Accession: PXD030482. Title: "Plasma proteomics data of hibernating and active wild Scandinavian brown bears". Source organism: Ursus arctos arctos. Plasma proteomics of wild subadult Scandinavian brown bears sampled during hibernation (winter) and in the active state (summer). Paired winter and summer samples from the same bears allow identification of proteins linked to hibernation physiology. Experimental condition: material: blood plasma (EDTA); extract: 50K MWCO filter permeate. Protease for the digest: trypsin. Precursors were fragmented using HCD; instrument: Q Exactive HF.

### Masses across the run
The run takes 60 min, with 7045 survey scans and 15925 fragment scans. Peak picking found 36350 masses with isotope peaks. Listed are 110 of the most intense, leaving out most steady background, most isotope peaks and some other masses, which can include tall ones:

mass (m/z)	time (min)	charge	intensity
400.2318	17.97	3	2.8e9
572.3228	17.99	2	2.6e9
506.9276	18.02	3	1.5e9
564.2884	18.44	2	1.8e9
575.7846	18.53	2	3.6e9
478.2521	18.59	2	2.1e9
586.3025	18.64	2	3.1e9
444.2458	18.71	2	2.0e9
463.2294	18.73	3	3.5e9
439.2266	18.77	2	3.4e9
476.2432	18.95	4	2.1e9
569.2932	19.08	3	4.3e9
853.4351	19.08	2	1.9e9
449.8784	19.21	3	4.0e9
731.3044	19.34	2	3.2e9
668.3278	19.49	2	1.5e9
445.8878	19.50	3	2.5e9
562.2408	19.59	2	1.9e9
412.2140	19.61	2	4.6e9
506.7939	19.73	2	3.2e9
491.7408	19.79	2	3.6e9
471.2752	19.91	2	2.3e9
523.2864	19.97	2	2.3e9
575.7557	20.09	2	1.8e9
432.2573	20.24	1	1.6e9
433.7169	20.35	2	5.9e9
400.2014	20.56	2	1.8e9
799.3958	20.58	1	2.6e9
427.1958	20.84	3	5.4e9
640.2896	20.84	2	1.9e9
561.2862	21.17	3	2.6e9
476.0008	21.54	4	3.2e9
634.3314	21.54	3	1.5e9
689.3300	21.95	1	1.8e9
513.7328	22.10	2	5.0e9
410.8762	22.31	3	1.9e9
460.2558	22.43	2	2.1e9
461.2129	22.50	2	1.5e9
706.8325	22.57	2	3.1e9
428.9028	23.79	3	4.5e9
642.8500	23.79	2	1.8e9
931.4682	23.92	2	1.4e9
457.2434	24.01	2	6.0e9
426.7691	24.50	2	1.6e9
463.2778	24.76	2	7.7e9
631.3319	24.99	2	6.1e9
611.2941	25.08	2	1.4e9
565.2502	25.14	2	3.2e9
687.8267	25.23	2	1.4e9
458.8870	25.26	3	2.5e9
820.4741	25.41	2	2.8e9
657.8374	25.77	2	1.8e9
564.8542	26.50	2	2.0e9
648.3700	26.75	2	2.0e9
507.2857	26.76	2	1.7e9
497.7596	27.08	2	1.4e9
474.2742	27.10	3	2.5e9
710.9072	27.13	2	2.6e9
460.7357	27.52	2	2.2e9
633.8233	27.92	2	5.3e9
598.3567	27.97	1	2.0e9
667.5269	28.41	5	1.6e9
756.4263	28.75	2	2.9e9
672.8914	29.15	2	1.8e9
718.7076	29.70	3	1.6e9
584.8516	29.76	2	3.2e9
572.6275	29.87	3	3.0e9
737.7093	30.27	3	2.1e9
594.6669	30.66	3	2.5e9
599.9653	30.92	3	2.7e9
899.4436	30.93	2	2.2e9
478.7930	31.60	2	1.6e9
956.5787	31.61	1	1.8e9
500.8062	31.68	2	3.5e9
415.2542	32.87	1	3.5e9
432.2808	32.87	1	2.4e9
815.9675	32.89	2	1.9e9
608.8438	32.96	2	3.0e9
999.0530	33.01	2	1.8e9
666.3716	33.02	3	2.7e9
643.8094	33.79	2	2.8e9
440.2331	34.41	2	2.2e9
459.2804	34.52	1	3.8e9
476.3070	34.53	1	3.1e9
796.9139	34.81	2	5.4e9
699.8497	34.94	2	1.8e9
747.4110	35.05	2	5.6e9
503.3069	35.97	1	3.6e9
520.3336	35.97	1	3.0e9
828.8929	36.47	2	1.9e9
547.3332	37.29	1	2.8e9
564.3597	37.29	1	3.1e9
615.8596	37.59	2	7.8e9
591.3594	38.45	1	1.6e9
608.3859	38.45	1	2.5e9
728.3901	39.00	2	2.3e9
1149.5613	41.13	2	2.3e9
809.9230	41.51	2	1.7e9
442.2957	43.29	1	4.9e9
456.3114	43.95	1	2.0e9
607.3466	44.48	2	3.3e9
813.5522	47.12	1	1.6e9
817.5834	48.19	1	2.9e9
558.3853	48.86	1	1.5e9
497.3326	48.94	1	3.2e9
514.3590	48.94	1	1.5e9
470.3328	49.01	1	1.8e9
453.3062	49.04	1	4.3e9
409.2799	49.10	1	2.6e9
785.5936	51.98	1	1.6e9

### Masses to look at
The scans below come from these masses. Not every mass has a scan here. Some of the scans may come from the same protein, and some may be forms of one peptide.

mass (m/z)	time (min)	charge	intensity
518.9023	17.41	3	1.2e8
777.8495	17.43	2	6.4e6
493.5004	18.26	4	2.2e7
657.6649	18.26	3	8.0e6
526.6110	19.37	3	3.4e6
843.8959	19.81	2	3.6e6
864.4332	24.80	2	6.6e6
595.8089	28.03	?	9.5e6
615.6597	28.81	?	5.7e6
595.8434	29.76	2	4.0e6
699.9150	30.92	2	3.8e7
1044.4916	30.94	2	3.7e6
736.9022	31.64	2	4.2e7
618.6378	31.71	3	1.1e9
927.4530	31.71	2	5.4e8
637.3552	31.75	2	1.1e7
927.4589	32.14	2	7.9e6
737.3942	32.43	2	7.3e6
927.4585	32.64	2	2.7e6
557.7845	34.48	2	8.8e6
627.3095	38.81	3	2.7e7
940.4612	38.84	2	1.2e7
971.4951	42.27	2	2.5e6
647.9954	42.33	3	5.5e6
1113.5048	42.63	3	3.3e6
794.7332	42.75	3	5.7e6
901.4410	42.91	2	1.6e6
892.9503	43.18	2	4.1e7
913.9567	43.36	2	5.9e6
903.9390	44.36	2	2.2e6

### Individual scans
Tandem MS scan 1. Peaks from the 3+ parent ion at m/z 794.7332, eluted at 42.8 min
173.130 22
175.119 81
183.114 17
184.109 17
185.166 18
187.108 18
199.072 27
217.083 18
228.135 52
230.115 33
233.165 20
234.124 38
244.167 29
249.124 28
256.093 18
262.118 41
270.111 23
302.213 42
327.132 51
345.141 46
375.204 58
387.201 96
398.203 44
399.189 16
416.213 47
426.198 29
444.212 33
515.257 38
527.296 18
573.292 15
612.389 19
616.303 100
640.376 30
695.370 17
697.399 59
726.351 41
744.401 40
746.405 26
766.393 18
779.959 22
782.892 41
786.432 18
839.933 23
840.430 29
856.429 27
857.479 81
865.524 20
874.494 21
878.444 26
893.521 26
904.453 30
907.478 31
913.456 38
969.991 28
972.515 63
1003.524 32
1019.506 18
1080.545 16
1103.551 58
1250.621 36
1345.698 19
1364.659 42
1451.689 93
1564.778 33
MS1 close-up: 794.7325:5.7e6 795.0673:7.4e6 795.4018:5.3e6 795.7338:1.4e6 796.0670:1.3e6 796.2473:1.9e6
Ion assignments:
ion	m/z
y1 +R	175.119
y3 +PD	387.201
y4 +Q	515.257
y5 +T	616.303
y6 +K	744.401
y7 +L	857.479
y8 +D	972.515
y9 +M	1103.551
y10 +F	1250.621
y11 +N	1364.659
y12 +S	1451.689
y12++	726.351
y13 +L	1564.778
y13++	782.892
y14++ +F	856.429
y15++ +N	913.456
y16++ +I	969.991
b3 +AGT	230.115
b4 +D	345.141
b5 +V	444.212
y4-H2O++	249.124
y15-H2O++	904.453
b4-H2O	327.132
b5-H2O	426.198
a5	416.213
TD-H2O internal	199.072
TD internal	217.083
IN internal	228.135
NF-CO internal	234.124
NF internal	262.118
INF internal	375.204
Candidates, best first: {"AGTDVINFLSNFMDLKTQPDR": "confident, 99%"}
From: Apolipoprotein A-II (APOA2, A0A384CVS6, Ursus maritimus)

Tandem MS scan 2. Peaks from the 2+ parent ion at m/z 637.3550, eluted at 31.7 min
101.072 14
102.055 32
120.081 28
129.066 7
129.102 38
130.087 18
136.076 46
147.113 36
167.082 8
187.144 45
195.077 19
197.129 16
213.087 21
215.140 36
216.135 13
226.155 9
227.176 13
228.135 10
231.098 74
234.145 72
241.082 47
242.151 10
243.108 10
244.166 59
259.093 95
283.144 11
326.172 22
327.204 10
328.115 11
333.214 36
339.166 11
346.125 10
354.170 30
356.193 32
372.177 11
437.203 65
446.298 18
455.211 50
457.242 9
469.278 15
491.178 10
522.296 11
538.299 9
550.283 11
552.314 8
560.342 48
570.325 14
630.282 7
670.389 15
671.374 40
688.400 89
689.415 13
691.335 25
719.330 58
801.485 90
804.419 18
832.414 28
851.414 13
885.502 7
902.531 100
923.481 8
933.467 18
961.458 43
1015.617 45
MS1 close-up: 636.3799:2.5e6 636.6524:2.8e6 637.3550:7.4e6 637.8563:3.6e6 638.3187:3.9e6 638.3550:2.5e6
Ion assignments:
ion	m/z
y1 +K	147.113
y2 +S	234.145
y3 +V	333.214
y4 +L	446.298
y5 +N	560.342
y6 +Q	688.400
y7 +L	801.485
y8 +T	902.531
y9 +L	1015.617
b2 +EE	259.093
b3 +L	372.177
y1-H2O	129.102
y1-NH3	130.087
y2-H2O	216.135
y6-H2O	670.389
y6-NH3	671.374
y8-NH3	885.502
b2-H2O	241.082
b3-H2O	354.170
b4-H2O	455.211
b8-H2O	923.481
a1	102.055
a2	231.098
LT-CO internal	187.144
LT-H2O internal	197.129
LT internal	215.140
NL internal	228.135
LQ internal	242.151
QN internal	243.108
NLV internal	327.204
LQN internal	356.193
TLQN internal	457.242
LQNL internal	469.278
Q immonium	101.072
Candidates, best first: {"EELTLQNLVSK": "confident, 99%"}
From: Apolipoprotein A-II (APOA2, A0A384CVS6, Ursus maritimus)

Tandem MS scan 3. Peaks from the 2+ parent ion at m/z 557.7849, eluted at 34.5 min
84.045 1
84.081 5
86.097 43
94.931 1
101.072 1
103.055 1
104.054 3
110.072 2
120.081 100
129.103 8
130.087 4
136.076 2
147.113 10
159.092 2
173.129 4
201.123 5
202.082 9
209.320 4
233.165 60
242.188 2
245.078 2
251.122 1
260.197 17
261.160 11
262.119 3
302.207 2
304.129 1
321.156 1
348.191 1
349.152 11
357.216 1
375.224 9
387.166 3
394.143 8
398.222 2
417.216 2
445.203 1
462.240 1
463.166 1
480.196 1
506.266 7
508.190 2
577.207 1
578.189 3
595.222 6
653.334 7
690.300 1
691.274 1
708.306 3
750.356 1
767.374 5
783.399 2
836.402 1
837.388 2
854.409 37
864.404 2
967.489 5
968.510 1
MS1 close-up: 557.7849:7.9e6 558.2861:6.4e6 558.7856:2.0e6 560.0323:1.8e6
Ion assignments:
ion	m/z
y1 +K	147.113
y2 +L	260.197
y3 +D	375.224
y4 +M	506.266
y5 +F	653.334
y6 +N	767.374
y7 +S	854.409
y8 +L	967.489
b2 +FL	261.160
b3 +S	348.191
b4 +N	462.240
y1-H2O	129.103
y1-NH3	130.087
y2-H2O	242.188
y3-H2O	357.216
y6-NH3	750.356
y7-H2O	836.402
y7-NH3	837.388
a2	233.165
LS-CO internal	173.129
LS internal	201.123
SN internal	202.082
NF internal	262.119
SNF internal	349.152
FMD internal	394.143
NFMD internal	508.190
K-NH3 immonium	84.081
L/I immonium	86.097
M immonium	104.054
F immonium	120.081
Candidates, best first: {"FLSNFMDLK": "confident, 99%"}
From: Apolipoprotein A-II (APOA2, A0A384CVS6, Ursus maritimus)

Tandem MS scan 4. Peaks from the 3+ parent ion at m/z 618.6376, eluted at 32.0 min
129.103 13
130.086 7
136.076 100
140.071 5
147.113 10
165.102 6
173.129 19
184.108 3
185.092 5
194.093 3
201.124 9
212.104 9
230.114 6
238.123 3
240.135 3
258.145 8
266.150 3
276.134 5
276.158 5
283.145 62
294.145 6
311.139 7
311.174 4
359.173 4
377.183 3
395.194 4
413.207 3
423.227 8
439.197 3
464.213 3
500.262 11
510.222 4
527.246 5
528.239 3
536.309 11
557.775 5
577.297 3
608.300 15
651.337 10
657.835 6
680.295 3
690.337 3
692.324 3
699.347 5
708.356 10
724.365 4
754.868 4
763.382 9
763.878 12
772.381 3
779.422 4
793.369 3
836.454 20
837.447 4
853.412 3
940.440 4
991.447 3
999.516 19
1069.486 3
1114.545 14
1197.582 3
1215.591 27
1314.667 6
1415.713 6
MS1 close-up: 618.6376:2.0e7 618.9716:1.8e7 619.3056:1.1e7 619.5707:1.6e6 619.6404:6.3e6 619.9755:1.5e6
Ion assignments:
ion	m/z
y1 +K	147.113
y2 +E	276.158
y3 +F	423.227
y4 +L	536.309
y5 +D	651.337
y7 +GK	836.454
y8 +Y	999.516
y8++	500.262
y9 +D	1114.545
y9++	557.775
y10 +T	1215.591
y10++	608.300
y11 +V	1314.667
y11++	657.835
y12 +T	1415.713
y12++	708.356
y13++ +Q	772.381
b2 +YF	311.139
b3 +Q	439.197
y1-H2O	129.103
y1-NH3	130.086
y2-H2O	258.145
y10-H2O	1197.582
y12-H2O++	699.347
y13-H2O++	763.382
y13-NH3++	763.878
a2	283.145
TV-CO internal	173.129
TV internal	201.124
QT-H2O internal	212.104
QT internal	230.114
FQ internal	276.134
FQT-H2O internal	359.173
FQT internal	377.183
DYGK internal	464.213
Y immonium	136.076
Candidates, best first: {"YFQTVTDYGKDLFEK": "confident, 99%"}
From: Apolipoprotein A-II (APOA2, A0A384CVS6, Ursus maritimus)

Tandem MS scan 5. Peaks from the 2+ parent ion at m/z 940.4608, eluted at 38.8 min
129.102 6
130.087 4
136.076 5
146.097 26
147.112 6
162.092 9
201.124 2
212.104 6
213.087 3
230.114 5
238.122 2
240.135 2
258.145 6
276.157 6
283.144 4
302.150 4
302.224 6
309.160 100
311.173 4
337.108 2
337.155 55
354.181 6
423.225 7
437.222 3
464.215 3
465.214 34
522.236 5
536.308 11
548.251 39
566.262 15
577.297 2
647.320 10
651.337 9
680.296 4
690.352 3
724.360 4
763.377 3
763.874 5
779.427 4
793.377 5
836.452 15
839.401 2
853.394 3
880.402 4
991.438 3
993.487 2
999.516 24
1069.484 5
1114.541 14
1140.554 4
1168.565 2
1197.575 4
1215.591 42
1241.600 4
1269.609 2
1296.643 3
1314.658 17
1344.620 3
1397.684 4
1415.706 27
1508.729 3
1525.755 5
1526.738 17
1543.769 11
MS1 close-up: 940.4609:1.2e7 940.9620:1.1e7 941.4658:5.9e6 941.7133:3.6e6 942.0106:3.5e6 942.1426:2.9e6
Against scan 4, this peptide measures about 26.02 Da heavier. Shared peaks include scan 4's y4, y5, y7, y8, y9, y10, y11 and y12. Moved by the same mass: that scan's b2 to 337.155, b3 to 465.214.
Ion assignments:
ion	m/z
y1 +K	147.112
y2 +E	276.157
y3 +F	423.225
y4 +L	536.308
y5 +D	651.337
y6 +K	779.427
y7 +G	836.452
y8 +Y	999.516
y9 +D	1114.541
y10 +T	1215.591
y11 +V	1314.658
y12 +T	1415.706
y13 +Q	1543.769
b2 +(+26.02)-YF	337.155
b3 +Q	465.214
b4 +T	566.262
b11	1344.620
y1-H2O	129.102
y1-NH3	130.087
y2-H2O	258.145
y10-H2O	1197.575
y11-H2O	1296.643
y12-H2O	1397.684
y13-H2O	1525.755
y13-NH3	1526.738
y13-H2O++	763.377
y13-NH3++	763.874
b4-H2O	548.251
b5-H2O	647.320
a1	162.092
a2	309.160
a3	437.222
TV internal	201.124
QT-H2O internal	212.104
QT internal	230.114
DYGK internal	464.215
Y immonium	136.076
Candidates, best first: {"(+26.02)-YFQTVTDYGKDLFEK": "fairly confident, 85%"}
From: Apolipoprotein A-II (APOA2, A0A384CVS6, Ursus maritimus)

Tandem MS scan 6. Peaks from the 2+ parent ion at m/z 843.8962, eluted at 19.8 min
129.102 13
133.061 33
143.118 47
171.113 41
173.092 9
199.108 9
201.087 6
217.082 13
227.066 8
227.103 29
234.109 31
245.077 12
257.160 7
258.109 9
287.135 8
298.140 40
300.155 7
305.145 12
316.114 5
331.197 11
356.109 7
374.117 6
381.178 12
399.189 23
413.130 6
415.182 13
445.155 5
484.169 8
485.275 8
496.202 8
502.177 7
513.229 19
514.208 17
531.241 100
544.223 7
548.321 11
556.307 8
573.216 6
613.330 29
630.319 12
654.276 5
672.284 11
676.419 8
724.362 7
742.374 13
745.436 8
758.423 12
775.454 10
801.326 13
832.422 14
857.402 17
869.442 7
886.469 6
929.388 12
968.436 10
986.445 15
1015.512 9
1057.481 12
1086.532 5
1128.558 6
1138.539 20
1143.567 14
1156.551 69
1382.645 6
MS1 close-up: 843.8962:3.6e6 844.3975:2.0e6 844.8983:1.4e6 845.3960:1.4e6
Ion assignments:
ion	m/z
y1 +N	133.061
y2 +T	234.109
y3 +A	305.145
y5 +PE	531.241
y8 +QKV	886.469
y9 +E	1015.512
y10 +A	1086.532
y11 +G	1143.567
b2 +AV	171.113
b3 +E	300.155
b4 +D	415.182
b5 +E	544.223
b7 +GA	672.284
b8 +E	801.326
b9 +Q	929.388
b10 +K	1057.481
b11 +V	1156.551
b13 +PE	1382.645
y2-NH3	217.082
y3-H2O	287.135
y5-H2O	513.229
y5-NH3	514.208
y8-NH3	869.442
b7-H2O	654.276
b11-H2O	1138.539
a2	143.118
a11	1128.558
AT internal	173.092
PE-CO internal	199.108
AE internal	201.087
ED-H2O internal	227.066
PE internal	227.103
ED internal	245.077
QK internal	257.160
EQ internal	258.109
PEA internal	298.140
EDE-H2O internal	356.109
EDE internal	374.117
PEAT internal	399.189
EQKV internal	485.275
Candidates, best first: {"AVEDEGAEQKVPEATN": "confident, 99%"}
From: Antithrombin-III (SERPINC1, A0A452RZB4, Ursus americanus)

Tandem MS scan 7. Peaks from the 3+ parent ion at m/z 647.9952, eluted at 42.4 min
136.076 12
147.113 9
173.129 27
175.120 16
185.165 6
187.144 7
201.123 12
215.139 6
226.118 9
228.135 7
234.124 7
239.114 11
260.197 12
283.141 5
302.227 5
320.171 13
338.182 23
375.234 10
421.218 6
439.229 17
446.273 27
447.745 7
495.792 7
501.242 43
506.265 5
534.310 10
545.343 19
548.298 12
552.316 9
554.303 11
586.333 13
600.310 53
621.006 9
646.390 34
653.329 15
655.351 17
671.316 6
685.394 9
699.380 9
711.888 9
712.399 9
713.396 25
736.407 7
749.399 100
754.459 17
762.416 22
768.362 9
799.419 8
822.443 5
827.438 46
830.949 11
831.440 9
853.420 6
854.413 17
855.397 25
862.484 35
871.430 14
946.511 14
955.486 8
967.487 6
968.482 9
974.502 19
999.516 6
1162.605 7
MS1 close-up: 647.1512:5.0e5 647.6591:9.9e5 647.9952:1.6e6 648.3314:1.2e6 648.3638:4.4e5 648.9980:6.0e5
Compared with scan 3, the neutral mass is about 827.41 Da heavier. Recurring here: scan 3's y1, y2, y4 and y5.
Ion assignments:
ion	m/z
y1 +K	147.113
y2 +L	260.197
y4 +MD	506.265
y5 +F	653.329
y6 +N(+0.98)	768.362
y7 +S	855.397
y8 +L	968.482
b5	501.242
b6 +V	600.310
b7 +I	713.396
b8 +N	827.438
b9 +F	974.502
a9	946.511
Candidates, best first: {"RAGTDVINFLSN(+0.98)FMDLK": "confident, 99%"}
From: Apolipoprotein A-II (APOA2, A0A384CVS6, Ursus maritimus)

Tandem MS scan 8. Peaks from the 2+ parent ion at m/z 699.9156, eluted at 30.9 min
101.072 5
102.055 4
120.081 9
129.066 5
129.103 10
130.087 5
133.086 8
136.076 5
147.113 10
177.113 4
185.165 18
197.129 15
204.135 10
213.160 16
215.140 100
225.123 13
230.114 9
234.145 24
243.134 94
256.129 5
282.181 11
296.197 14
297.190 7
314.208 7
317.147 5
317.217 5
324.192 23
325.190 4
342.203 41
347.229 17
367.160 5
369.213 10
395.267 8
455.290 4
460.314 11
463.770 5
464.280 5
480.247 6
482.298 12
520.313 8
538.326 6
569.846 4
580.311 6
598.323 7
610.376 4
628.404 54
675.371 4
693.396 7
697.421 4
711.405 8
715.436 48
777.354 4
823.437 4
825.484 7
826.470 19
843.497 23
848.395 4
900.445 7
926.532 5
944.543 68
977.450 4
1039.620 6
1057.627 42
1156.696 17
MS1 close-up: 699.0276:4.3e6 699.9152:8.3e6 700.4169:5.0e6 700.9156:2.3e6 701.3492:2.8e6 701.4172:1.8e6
Ion assignments:
ion	m/z
y1 +K	147.113
y2 +S	234.145
y3 +L	347.229
y4 +L	460.314
y6 +PA	628.404
y7 +S	715.436
y8 +Q	843.497
y9 +T	944.543
y10 +L	1057.627
y11 +V	1156.696
b2 +EI	243.134
b3 +V	342.203
b4 +L	455.290
y1-H2O	129.103
y1-NH3	130.087
y7-H2O	697.421
y8-H2O	825.484
y8-NH3	826.470
y9-H2O	926.532
y9-H2O++	463.770
y10-H2O	1039.620
y10-H2O++	520.313
y11-H2O++	569.846
b2-H2O	225.123
b3-H2O	324.192
b5-H2O	538.326
a1	102.055
a2	215.140
a3	314.208
IV-CO internal	185.165
IV internal	213.160
TQ internal	230.114
SPA internal	256.129
PAL internal	282.181
TQS internal	317.147
SPAL internal	369.213
PALL internal	395.267
PALLS internal	482.298
Q immonium	101.072
Candidates, best first: {"EIVLTQSPALLSK": "confident, 99%"}
From: Ig-like domain-containing protein (A0A452SNU2, Ursus americanus)

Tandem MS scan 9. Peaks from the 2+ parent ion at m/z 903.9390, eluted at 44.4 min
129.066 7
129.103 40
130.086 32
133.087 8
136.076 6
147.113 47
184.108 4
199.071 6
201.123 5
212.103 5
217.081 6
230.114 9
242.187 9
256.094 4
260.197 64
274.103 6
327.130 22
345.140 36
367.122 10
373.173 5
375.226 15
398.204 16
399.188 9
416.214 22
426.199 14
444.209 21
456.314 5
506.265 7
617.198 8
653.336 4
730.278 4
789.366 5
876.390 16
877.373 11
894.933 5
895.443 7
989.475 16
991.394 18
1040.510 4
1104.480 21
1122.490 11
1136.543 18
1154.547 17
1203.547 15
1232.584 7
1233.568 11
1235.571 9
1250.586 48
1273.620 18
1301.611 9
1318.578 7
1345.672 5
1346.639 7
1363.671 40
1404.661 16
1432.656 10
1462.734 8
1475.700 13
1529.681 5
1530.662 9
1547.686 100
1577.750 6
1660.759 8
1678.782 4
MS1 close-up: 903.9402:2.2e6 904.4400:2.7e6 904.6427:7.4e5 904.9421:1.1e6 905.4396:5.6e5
Ion assignments: -
Candidates, best first: no confident match

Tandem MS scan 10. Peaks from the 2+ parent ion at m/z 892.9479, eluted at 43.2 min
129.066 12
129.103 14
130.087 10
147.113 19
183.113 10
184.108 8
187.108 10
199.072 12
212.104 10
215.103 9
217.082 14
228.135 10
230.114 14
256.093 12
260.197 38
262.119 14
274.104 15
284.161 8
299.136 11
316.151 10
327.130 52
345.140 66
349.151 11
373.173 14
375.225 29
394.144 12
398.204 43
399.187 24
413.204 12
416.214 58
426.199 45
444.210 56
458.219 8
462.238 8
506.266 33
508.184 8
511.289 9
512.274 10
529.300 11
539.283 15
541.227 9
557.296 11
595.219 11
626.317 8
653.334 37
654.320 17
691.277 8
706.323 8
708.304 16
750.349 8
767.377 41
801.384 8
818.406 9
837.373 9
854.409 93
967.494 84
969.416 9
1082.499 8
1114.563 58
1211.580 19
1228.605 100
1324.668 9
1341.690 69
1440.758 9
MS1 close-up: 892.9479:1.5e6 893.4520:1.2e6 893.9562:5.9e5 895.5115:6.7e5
Compared with scan 1, the neutral mass is about 597.30 Da lighter. Recurring here: that scan's b3, b4 and b5. Shifted by that mass: that scan's y8 to 375.225 (y3 here), y9 to 506.266 (y4 here), y10 to 653.334 (y5 here), y11 to 767.377 (y6 here), y12 to 854.409 (y7 here).
Ion assignments:
ion	m/z
y1 +K	147.113
y2 +L	260.197
y3 +D	375.225
y4 +M	506.266
y5 +F	653.334
y6 +N	767.377
y7 +S	854.409
y8 +L	967.494
y9 +F	1114.563
y10 +N	1228.605
y11 +I	1341.690
y12 +V	1440.758
b2 +AG	129.066
b3 +T	230.114
b4 +D	345.140
b5 +V	444.210
b6 +I	557.296
b8 +NF	818.406
y1-H2O	129.103
y1-NH3	130.087
y6-NH3	750.349
y10-NH3	1211.580
y11-NH3	1324.668
b3-H2O	212.104
b4-H2O	327.130
b5-H2O	426.199
b6-H2O	539.283
b8-NH3	801.384
a5	416.214
a6	529.300
DV-CO internal	187.108
TD-H2O internal	199.072
DV internal	215.103
TD internal	217.082
IN internal	228.135
GTD-H2O internal	256.093
NF internal	262.119
GTD internal	274.104
TDV internal	316.151
SNF internal	349.151
GTDV internal	373.173
FMD internal	394.144
NFLS internal	462.238
NFMD internal	508.184
Candidates, best first: {"AGTDVINFLSNFMDLK": "confident, 99%"}
From: Apolipoprotein A-II (APOA2, A0A384CVS6, Ursus maritimus)

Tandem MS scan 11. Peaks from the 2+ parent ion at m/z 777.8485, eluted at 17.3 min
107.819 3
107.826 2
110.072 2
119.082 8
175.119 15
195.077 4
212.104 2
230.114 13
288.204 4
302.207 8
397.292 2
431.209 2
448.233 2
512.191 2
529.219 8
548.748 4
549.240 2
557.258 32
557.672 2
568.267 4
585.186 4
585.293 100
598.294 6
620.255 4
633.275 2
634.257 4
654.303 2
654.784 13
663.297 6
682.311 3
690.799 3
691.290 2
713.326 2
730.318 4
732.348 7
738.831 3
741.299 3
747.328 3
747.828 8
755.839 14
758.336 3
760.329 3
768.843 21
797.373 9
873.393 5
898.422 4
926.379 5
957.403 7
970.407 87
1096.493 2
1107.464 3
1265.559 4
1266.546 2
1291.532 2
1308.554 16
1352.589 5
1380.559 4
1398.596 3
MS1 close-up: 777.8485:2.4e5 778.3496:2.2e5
Ion assignments:
ion	m/z
y1 +R	175.119
y2 +L	288.204
y3 +C(+57.02)	448.233
y4 +H	585.293
y6 +PD	797.373
y7 +C(+57.02)	957.403
y8++ +R	557.258
y10++ +PD	663.297
b2 +TQ	230.114
b5 +PDR	598.294
b8 +C(+57.02)PD	970.407
b9 +H	1107.464
b10++ +C(+57.02)	634.257
b11++ +L	690.799
y3-NH3	431.209
y4-NH3	568.267
y5-H2O	682.311
y8-NH3++	548.748
y10-NH3	1308.554
y10-NH3++	654.784
b2-H2O	212.104
b6-NH3	741.299
precursor-H2O++	768.843
PDRC(+57.02) internal	529.219
H immonium	110.072
Candidates, best first: {"TQPDRC(+57.02)PDHC(+57.02)LR": "confident, 99%"}
From: Apolipoprotein A-II (APOA2, A0A384CVS6, Ursus maritimus)

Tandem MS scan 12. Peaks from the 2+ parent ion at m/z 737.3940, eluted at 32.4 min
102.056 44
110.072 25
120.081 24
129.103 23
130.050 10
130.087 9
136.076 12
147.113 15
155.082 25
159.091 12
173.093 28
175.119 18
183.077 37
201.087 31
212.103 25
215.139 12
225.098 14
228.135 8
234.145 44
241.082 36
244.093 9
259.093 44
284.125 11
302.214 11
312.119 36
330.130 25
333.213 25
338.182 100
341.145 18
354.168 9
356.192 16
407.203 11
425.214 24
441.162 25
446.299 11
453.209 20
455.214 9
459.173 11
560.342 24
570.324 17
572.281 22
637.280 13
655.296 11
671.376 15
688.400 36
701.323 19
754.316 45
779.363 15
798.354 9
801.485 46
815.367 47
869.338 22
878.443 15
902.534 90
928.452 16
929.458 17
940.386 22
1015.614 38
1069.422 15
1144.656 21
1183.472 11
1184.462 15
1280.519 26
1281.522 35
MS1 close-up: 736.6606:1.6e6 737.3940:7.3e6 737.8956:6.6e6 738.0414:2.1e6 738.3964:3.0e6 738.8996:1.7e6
Compared with scan 2, the neutral mass is about 200.08 Da heavier. Shared peaks include that scan's y2, y3, y4, y5, y6, y7, y8 and y9. Shifted by that mass: that scan's b2 to 459.173 (b4 here).
Ion assignments:
ion	m/z
y1 +K	147.113
y2 +S	234.145
y3 +V	333.213
y4 +L	446.299
y5 +N	560.342
y6 +Q	688.400
y7 +L	801.485
y8 +T	902.534
y9 +L	1015.614
y10 +E	1144.656
b2 +Q(+0.98)A	201.087
b3 +E	330.130
b4 +E	459.173
y1-H2O	129.103
y1-NH3	130.087
y6-NH3	671.376
b2-H2O	183.077
b3-H2O	312.119
b4-H2O	441.162
b6-H2O	655.296
a1	102.056
a2	173.093
LT internal	215.139
NL internal	228.135
EE-H2O internal	241.082
EE internal	259.093
LQN internal	356.192
Candidates, best first: {"Q(+0.98)AEELTLQNLVSK": "confident, 99%"}
From: Apolipoprotein A-II (APOA2, A0A384CVS6, Ursus maritimus)

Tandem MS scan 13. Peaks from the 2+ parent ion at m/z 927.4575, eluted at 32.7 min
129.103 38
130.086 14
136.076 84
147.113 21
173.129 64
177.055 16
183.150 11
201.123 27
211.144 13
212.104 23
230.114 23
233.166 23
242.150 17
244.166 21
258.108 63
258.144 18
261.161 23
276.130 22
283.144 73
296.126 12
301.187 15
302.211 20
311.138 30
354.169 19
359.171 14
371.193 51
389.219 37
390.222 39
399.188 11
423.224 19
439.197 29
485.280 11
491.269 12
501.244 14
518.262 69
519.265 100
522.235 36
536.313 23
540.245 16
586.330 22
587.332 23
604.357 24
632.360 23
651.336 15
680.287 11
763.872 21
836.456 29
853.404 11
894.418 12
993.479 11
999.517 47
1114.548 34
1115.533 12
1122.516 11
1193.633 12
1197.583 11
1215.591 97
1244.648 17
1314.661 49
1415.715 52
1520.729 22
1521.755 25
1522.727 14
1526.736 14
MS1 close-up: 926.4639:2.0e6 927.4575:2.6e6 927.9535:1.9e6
Same neutral mass as scan 4, in a different charge state. Recurring here: scan 4's y4, y5, y7, y8, y9, y10, y11 and y12.
Ion assignments:
ion	m/z
y1 +K	147.113
y3 +FE	423.224
y4 +L	536.313
y5 +D	651.336
y7 +GK	836.456
y8 +Y	999.517
y9 +D	1114.548
y10 +T	1215.591
y11 +V	1314.661
y12 +T	1415.715
b2 +YF	311.138
b3 +Q	439.197
b4 +T	540.245
y1-H2O	129.103
y1-NH3	130.086
y2-H2O	258.144
y10-H2O	1197.583
y13-NH3	1526.736
y13-NH3++	763.872
b4-H2O	522.235
a2	283.144
TV-CO internal	173.129
TV internal	201.123
QT-H2O internal	212.104
QT internal	230.114
LF-CO internal	233.166
LF internal	261.161
Y immonium	136.076
Candidates, best first: {"YFQTVTDYGKDLFEK": "confident, 99%"}
From: Apolipoprotein A-II (APOA2, A0A384CVS6, Ursus maritimus)

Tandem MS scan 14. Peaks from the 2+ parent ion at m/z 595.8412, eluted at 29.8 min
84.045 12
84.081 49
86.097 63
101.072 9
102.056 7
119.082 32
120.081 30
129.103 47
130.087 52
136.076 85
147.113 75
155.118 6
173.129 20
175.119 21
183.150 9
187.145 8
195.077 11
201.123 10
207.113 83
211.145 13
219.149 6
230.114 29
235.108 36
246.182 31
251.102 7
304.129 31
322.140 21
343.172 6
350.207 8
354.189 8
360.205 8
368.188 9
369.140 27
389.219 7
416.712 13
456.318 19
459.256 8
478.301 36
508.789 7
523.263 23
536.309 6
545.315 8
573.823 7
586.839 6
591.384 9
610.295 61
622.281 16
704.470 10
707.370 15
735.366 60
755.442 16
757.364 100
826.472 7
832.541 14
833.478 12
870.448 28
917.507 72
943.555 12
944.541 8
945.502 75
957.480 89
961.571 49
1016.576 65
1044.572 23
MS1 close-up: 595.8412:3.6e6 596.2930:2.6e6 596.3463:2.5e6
Ion assignments: -
Candidates, best first: unknown

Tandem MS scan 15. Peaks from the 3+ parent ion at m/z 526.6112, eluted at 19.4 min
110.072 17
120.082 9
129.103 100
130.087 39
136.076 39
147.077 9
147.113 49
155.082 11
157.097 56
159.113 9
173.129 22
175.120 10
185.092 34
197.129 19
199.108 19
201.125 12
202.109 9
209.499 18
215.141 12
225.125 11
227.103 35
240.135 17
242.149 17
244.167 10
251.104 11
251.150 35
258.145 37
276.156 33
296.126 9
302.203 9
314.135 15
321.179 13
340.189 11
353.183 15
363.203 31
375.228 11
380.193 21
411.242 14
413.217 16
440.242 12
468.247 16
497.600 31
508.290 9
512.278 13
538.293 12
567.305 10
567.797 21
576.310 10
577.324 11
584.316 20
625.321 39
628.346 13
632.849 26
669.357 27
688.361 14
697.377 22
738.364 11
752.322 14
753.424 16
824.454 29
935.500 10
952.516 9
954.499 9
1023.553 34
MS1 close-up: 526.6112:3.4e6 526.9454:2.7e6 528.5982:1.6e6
Ion assignments:
ion	m/z
y1 +K	147.113
y2 +E	276.156
y3 +V	375.228
y4 +Y	538.293
y5 +S	625.321
y6 +K	753.424
y7 +A	824.454
y8 +Q	952.516
y9 +A	1023.553
y9++	512.278
y10++ +Q	576.310
y11++ +L	632.849
y12++ +E	697.377
y13+++ +P	497.600
b2 +SP	185.092
b3 +E	314.135
y1-H2O	129.103
y1-NH3	130.087
y2-H2O	258.145
y10-H2O++	567.305
y10-NH3++	567.797
y12-H2O++	688.361
b3-H2O	296.126
b9-H2O	935.500
b9-H2O++	468.247
a2	157.097
PE-CO internal	199.108
PE internal	227.103
LQ internal	242.149
SY internal	251.104
PEL internal	340.189
Y immonium	136.076
Candidates, best first: {"SPELQAQAKSYVEK": "confident, 99%"}
From: Apolipoprotein A-II (APOA2, A0A384CVS6, Ursus maritimus)

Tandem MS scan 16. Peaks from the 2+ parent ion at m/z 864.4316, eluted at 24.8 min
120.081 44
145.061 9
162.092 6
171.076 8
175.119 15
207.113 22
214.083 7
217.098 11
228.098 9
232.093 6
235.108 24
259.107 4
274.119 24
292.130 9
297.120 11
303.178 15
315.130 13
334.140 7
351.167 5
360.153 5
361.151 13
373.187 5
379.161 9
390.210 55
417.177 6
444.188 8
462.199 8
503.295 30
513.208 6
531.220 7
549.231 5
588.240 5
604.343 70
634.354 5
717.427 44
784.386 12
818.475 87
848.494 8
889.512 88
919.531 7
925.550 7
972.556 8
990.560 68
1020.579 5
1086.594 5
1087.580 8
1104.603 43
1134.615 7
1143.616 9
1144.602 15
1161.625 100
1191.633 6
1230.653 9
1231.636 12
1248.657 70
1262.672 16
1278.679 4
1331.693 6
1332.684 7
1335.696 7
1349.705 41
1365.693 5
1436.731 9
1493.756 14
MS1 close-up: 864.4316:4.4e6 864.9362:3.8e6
Ion assignments:
ion	m/z
y1 +R	175.119
y3 +GA	303.178
y4 +S	390.210
y5 +I	503.295
y6 +T	604.343
y7 +L	717.427
y8 +T	818.475
y9 +A	889.512
y10 +T	990.560
y11 +N	1104.603
y12 +G	1161.625
y13 +S	1248.657
y14 +T	1349.705
y15 +S	1436.731
y16 +G	1493.756
b2 +FS	235.108
b3 +G	292.130
b4 +S	379.161
y4-NH3	373.187
y10-H2O	972.556
y11-H2O	1086.594
y11-NH3	1087.580
y12-H2O	1143.616
y12-NH3	1144.602
y13-H2O	1230.653
y13-NH3	1231.636
y14-H2O	1331.693
y14-NH3	1332.684
b2-H2O	217.098
b3-H2O	274.119
b4-H2O	361.151
b5-H2O	462.199
b6-H2O	549.231
a2	207.113
a4	351.167
SG internal	145.061
SGS-H2O internal	214.083
SGS internal	232.093
SGN internal	259.107
TSGN internal	360.153
F immonium	120.081
Candidates, best first: {"FSGSTSGNTATLTISGAR": "leaning, 75%"}

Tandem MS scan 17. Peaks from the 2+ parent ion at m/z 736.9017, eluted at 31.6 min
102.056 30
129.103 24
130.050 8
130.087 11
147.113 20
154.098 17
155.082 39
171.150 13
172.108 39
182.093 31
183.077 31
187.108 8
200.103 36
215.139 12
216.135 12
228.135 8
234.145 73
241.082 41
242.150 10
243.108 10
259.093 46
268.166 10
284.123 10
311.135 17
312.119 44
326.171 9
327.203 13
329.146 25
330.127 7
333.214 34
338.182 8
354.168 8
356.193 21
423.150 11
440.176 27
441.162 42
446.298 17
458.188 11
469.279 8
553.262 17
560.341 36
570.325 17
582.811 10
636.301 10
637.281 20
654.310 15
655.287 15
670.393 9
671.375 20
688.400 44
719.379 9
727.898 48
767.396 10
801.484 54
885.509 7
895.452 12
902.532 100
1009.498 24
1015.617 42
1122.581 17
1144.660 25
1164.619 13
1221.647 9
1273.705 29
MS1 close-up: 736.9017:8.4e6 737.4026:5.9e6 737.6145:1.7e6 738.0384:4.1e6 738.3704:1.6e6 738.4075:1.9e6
Compared with scan 12, this peptide measures about 0.98 Da lighter. Recurring here: that scan's y3, y4, y5, y6, y7, y8, y9 and y10. Moved by the same mass: scan 12's b2 to 200.103, b3 to 329.146, b4 to 458.188.
Ion assignments:
ion	m/z
y1 +K	147.113
y2 +S	234.145
y3 +V	333.214
y4 +L	446.298
y5 +N	560.341
y6 +Q	688.400
y7 +L	801.484
y8 +T	902.532
y9 +L	1015.617
y10 +E	1144.660
y11 +E	1273.705
b2 +QA	200.103
b3 +E	329.146
b4 +E	458.188
y1-H2O	129.103
y1-NH3	130.087
y2-H2O	216.135
y6-H2O	670.393
y6-NH3	671.375
y8-NH3	885.509
b2-H2O	182.093
b2-NH3	183.077
b3-H2O	311.135
b3-NH3	312.119
b4-H2O	440.176
b4-NH3	441.162
b5-H2O	553.262
b6-H2O	654.310
b7-H2O	767.396
b8-H2O	895.452
b9-H2O	1009.498
b10-H2O	1122.581
b11-H2O	1221.647
a2	172.108
precursor-H2O++	727.898
VS internal	187.108
LT internal	215.139
NL internal	228.135
EE-H2O internal	241.082
LQ internal	242.150
QN internal	243.108
EE internal	259.093
NLV internal	327.203
LQN internal	356.193
LQNL internal	469.279
E immonium	102.056
Candidates, best first: {"QAEELTLQNLVSK": "confident, 99%"}
From: Apolipoprotein A-II (APOA2, A0A384CVS6, Ursus maritimus)

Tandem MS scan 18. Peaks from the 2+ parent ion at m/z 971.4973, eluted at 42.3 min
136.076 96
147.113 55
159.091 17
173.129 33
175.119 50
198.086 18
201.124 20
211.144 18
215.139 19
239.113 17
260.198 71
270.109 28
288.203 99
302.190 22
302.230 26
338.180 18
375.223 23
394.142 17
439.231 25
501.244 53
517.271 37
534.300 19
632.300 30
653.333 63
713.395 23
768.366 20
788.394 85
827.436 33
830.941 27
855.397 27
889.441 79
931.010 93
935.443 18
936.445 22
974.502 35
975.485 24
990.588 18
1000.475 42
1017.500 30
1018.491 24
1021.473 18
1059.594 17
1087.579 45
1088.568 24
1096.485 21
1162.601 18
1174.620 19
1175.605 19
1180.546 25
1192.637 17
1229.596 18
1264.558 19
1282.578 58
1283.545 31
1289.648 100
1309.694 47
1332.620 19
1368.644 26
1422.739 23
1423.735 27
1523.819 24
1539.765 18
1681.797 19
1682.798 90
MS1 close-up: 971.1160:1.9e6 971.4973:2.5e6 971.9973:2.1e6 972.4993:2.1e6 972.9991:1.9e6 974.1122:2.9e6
The same neutral mass as scan 7, in a different charge state and at about the same time. The peaks in common include that scan's b7, b8, b9, y1, y2, y5, y6 and y7.
Ion assignments:
ion	m/z
y1 +K	147.113
y2 +L	260.198
y3 +D	375.223
y5 +FM	653.333
y6 +N(+0.98)	768.366
y7 +S	855.397
y10 +NFL	1229.596
b5	501.244
b7 +VI	713.395
b8 +N	827.436
b9 +F	974.502
b10 +L	1087.579
b11 +S	1174.620
b12 +N(+0.98)	1289.648
b15 +FMD	1682.798
y12-H2O	1423.735
b16-H2O++	889.441
a10	1059.594
N(+0.98)FM internal	394.142
Candidates, best first: {"RAGTDVINFLSN(+0.98)FMDLK": "fairly confident, 90%"}
From: Apolipoprotein A-II (APOA2, A0A384CVS6, Ursus maritimus)

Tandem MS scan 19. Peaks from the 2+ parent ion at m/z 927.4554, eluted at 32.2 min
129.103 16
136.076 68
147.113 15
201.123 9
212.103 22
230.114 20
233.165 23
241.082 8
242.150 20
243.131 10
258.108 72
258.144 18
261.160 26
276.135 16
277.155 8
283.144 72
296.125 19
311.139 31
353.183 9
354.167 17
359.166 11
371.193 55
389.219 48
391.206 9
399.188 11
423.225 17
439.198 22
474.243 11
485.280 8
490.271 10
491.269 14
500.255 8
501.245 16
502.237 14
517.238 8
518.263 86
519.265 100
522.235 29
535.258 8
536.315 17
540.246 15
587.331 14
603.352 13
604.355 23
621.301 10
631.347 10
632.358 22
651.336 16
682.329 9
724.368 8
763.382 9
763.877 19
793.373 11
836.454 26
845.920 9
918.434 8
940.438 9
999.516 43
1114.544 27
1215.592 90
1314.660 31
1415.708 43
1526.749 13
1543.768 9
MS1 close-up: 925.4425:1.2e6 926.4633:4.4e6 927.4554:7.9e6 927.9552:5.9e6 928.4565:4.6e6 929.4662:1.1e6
The same precursor as scan 13. Shared peaks include scan 13's y3, y5, y7, y8, y9, y10, y11 and y12.
Ion assignments:
ion	m/z
y1 +K	147.113
y3 +FE	423.225
y5 +DL	651.336
y7 +GK	836.454
y8 +Y	999.516
y9 +D	1114.544
y10 +T	1215.592
y11 +V	1314.660
y12 +T	1415.708
y13 +Q	1543.768
y14++ +F	845.920
b2 +YF	311.139
b3 +Q	439.198
b4 +T	540.246
y1-H2O	129.103
y2-H2O	258.144
y13-NH3	1526.749
y13-H2O++	763.382
y13-NH3++	763.877
b4-H2O	522.235
b5-H2O	621.301
a2	283.144
TV internal	201.123
QT-H2O internal	212.103
QT internal	230.114
LF-CO internal	233.165
LF internal	261.160
FQ internal	276.135
Y immonium	136.076
Candidates, best first: {"YFQTVTDYGKDLFEK": "confident, 99%"}
From: Apolipoprotein A-II (APOA2, A0A384CVS6, Ursus maritimus)

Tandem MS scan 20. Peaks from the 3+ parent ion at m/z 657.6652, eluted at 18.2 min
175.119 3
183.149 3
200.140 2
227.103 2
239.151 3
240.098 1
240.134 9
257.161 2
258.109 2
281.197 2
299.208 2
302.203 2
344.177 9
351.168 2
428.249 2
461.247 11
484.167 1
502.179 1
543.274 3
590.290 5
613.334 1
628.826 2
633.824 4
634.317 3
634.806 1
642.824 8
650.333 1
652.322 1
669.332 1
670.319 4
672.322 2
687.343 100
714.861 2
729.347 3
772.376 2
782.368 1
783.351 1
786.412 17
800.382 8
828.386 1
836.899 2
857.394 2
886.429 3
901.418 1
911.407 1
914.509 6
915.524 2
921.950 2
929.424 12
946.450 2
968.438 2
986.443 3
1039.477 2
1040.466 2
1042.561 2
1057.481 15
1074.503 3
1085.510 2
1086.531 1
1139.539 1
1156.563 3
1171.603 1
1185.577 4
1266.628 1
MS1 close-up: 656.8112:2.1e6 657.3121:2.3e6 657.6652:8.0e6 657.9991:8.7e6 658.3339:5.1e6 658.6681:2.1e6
Ion assignments:
ion	m/z
y1 +R	175.119
y4 +ATN	461.247
y5 +E	590.290
y6 +P	687.343
y6++	344.177
y7 +V	786.412
y8 +K	914.509
y9 +Q	1042.561
y10 +E	1171.603
y12++ +GA	650.333
y13++ +E	714.861
y14++ +D	772.376
y15++ +E	836.899
y16++ +V	886.429
y17++ +A	921.950
b2 +KA	200.140
b3 +V	299.208
b4 +E	428.249
b5 +D	543.274
b6 +E	672.322
b7 +G	729.347
b8 +A	800.382
b9 +E	929.424
b10 +Q	1057.481
b11 +K	1185.577
b12++ +V	642.824
y6-H2O	669.332
y6-NH3	670.319
y15-NH3++	828.386
b3-H2O	281.197
b8-H2O	782.368
b8-NH3	783.351
b9-H2O	911.407
b10-H2O	1039.477
b10-NH3	1040.466
b12-H2O	1266.628
b12-H2O++	633.824
b12-NH3++	634.317
PE internal	227.103
EQ-H2O internal	240.098
QK internal	257.161
EQ internal	258.109
Candidates, best first: {"KAVEDEGAEQKVPEATNR": "confident, 99%"}
From: Antithrombin-III (SERPINC1, A0A452RZB4, Ursus americanus)

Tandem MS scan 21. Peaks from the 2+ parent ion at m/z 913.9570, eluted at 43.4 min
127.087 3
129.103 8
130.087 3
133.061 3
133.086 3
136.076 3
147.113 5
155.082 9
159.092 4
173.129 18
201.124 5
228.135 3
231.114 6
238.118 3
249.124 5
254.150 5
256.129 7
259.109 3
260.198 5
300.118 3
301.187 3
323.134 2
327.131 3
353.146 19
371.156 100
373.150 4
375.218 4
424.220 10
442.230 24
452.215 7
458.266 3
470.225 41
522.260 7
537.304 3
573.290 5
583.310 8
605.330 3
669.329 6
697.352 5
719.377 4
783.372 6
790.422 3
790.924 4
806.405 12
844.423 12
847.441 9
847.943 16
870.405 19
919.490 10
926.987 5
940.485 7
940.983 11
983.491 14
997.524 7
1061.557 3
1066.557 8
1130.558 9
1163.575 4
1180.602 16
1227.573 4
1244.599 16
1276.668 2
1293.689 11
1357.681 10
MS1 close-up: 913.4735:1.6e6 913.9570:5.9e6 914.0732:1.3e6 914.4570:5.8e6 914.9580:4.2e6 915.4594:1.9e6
Ion assignments:
ion	m/z
y1 +K	147.113
y2 +L	260.198
y4 +M(+15.99)D	522.260
y5 +F	669.329
y6 +N	783.372
y7 +S	870.405
y8 +L	983.491
y9 +F	1130.558
y10 +N	1244.599
y11 +I	1357.681
b2 +(+26.02)-AG	155.082
b3 +T	256.129
b4 +D	371.156
b5 +V	470.225
b6 +I	583.310
b7 +N	697.352
b8 +F	844.423
y1-H2O	129.103
y1-NH3	130.087
y5-CH4SO	605.330
y6-CH4SO	719.377
y7-CH4SO	806.405
y8-CH4SO	919.490
y9-CH4SO	1066.557
y10-CH4SO	1180.602
y10-NH3	1227.573
y11-CH4SO	1293.689
b3-H2O	238.118
b4-H2O	353.146
b5-H2O	452.215
b9-NH3	940.485
a2	127.087
a3	228.135
a5	442.230
LS-CO internal	173.129
LS internal	201.124
Candidates, best first: {"(+26.02)-AGTDVINFLSNFM(+15.99)DLK": "fairly confident, 90%"}
From: Apolipoprotein A-II (APOA2, A0A384CVS6, Ursus maritimus)

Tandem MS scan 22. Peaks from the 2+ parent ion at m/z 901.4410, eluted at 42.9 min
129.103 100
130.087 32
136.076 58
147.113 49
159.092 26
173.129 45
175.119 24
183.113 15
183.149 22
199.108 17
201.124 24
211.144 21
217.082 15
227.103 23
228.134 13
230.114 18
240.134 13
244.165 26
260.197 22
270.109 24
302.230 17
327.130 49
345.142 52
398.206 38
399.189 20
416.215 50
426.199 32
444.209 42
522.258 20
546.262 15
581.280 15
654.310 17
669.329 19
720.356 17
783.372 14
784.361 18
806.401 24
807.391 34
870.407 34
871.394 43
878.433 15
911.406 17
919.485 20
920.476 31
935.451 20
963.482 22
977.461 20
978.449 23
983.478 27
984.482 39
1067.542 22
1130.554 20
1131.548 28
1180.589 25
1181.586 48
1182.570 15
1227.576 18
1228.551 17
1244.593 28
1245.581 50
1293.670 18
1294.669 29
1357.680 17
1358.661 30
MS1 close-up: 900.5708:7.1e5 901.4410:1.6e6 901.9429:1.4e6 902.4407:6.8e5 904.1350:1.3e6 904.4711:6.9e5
Relative to scan 10, the neutral mass is about 16.99 Da heavier. The peaks in common include scan 10's b3, b4, b5, y1 and y2. Shifted by that mass: that scan's y6 to 784.361, y7 to 871.394, y8 to 984.482, y9 to 1131.548, y10 to 1245.581.
Ion assignments:
ion	m/z
y1 +K	147.113
y2 +L	260.197
y4 +M(+15.99)D	522.258
y5 +F	669.329
y6 +N(+0.98)	784.361
y7 +S	871.394
y8 +L	984.482
y9 +F	1131.548
y10 +N	1245.581
y11 +I	1358.661
b3 +AGT	230.114
b4 +D	345.142
b5 +V	444.209
y1-H2O	129.103
y1-NH3	130.087
y7-CH4SO	807.391
y8-CH4SO	920.476
y9-CH4SO	1067.542
y10-CH4SO	1181.586
y10-H2O	1227.576
y10-NH3	1228.551
y11-CH4SO	1294.669
y12-H2O++	720.356
b4-H2O	327.130
b5-H2O	426.199
b7-NH3	654.310
a5	416.215
Candidates, best first: {"AGTDVINFLSN(+0.98)FM(+15.99)DLK": "fairly confident, 85%", "AGTDVIN(+0.98)FLSNFM(+15.99)DLK": "doubtful, 5%"}
The peaks do not settle the modification site.
From: Apolipoprotein A-II (APOA2, A0A384CVS6, Ursus maritimus)

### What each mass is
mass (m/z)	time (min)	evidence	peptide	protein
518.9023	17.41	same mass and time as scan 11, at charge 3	TQPDRC(+57.02)PDHC(+57.02)LR	APOA2
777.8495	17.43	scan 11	TQPDRC(+57.02)PDHC(+57.02)LR	APOA2
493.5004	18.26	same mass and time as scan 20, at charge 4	KAVEDEGAEQKVPEATNR	SERPINC1
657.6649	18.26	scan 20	KAVEDEGAEQKVPEATNR	SERPINC1
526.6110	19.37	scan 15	SPELQAQAKSYVEK	APOA2
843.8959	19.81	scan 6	AVEDEGAEQKVPEATN	SERPINC1
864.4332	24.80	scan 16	FSGSTSGNTATLTISGAR (uncertain)	-
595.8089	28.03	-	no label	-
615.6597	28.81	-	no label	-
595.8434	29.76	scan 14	no label	-
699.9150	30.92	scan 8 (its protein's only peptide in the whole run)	EIVLTQSPALLSK	Ig-like domain-containing protein (A0A452SNU2) (rests on one peptide)
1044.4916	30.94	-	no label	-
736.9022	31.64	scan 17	QAEELTLQNLVSK	APOA2
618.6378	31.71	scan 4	YFQTVTDYGKDLFEK	APOA2
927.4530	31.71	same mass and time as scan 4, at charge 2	YFQTVTDYGKDLFEK	APOA2
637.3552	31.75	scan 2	EELTLQNLVSK	APOA2
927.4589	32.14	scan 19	YFQTVTDYGKDLFEK	APOA2
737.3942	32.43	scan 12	Q(+0.98)AEELTLQNLVSK	APOA2
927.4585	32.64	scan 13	YFQTVTDYGKDLFEK	APOA2
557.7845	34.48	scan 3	FLSNFMDLK	APOA2
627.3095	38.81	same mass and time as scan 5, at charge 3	(+26.02)-YFQTVTDYGKDLFEK	APOA2
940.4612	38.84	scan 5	(+26.02)-YFQTVTDYGKDLFEK	APOA2
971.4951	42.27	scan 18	RAGTDVINFLSN(+0.98)FMDLK	APOA2
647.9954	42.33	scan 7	RAGTDVINFLSN(+0.98)FMDLK	APOA2
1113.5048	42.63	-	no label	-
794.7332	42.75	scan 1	AGTDVINFLSNFMDLKTQPDR	APOA2
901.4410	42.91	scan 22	AGTDVINFLSN(+0.98)FM(+15.99)DLK (site uncertain)	APOA2
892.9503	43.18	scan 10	AGTDVINFLSNFMDLK	APOA2
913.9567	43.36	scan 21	(+26.02)-AGTDVINFLSNFM(+15.99)DLK	APOA2
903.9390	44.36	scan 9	no label	-

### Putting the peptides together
- Scans 1, 2, 3, 4, 5, 7, 10, 11, 12, 13, 15, 17, 18, 19, 21 and 22: 9 peptides of Apolipoprotein A-II (APOA2, A0A384CVS6, Ursus maritimus). These scans cover residues 24-51, 54-67 and 78-106 of its 111 residues.
- Scans 6 and 20: 2 peptides of Antithrombin-III (SERPINC1, A0A452RZB4, Ursus americanus). These scans cover residues 62-79 of its 465 residues.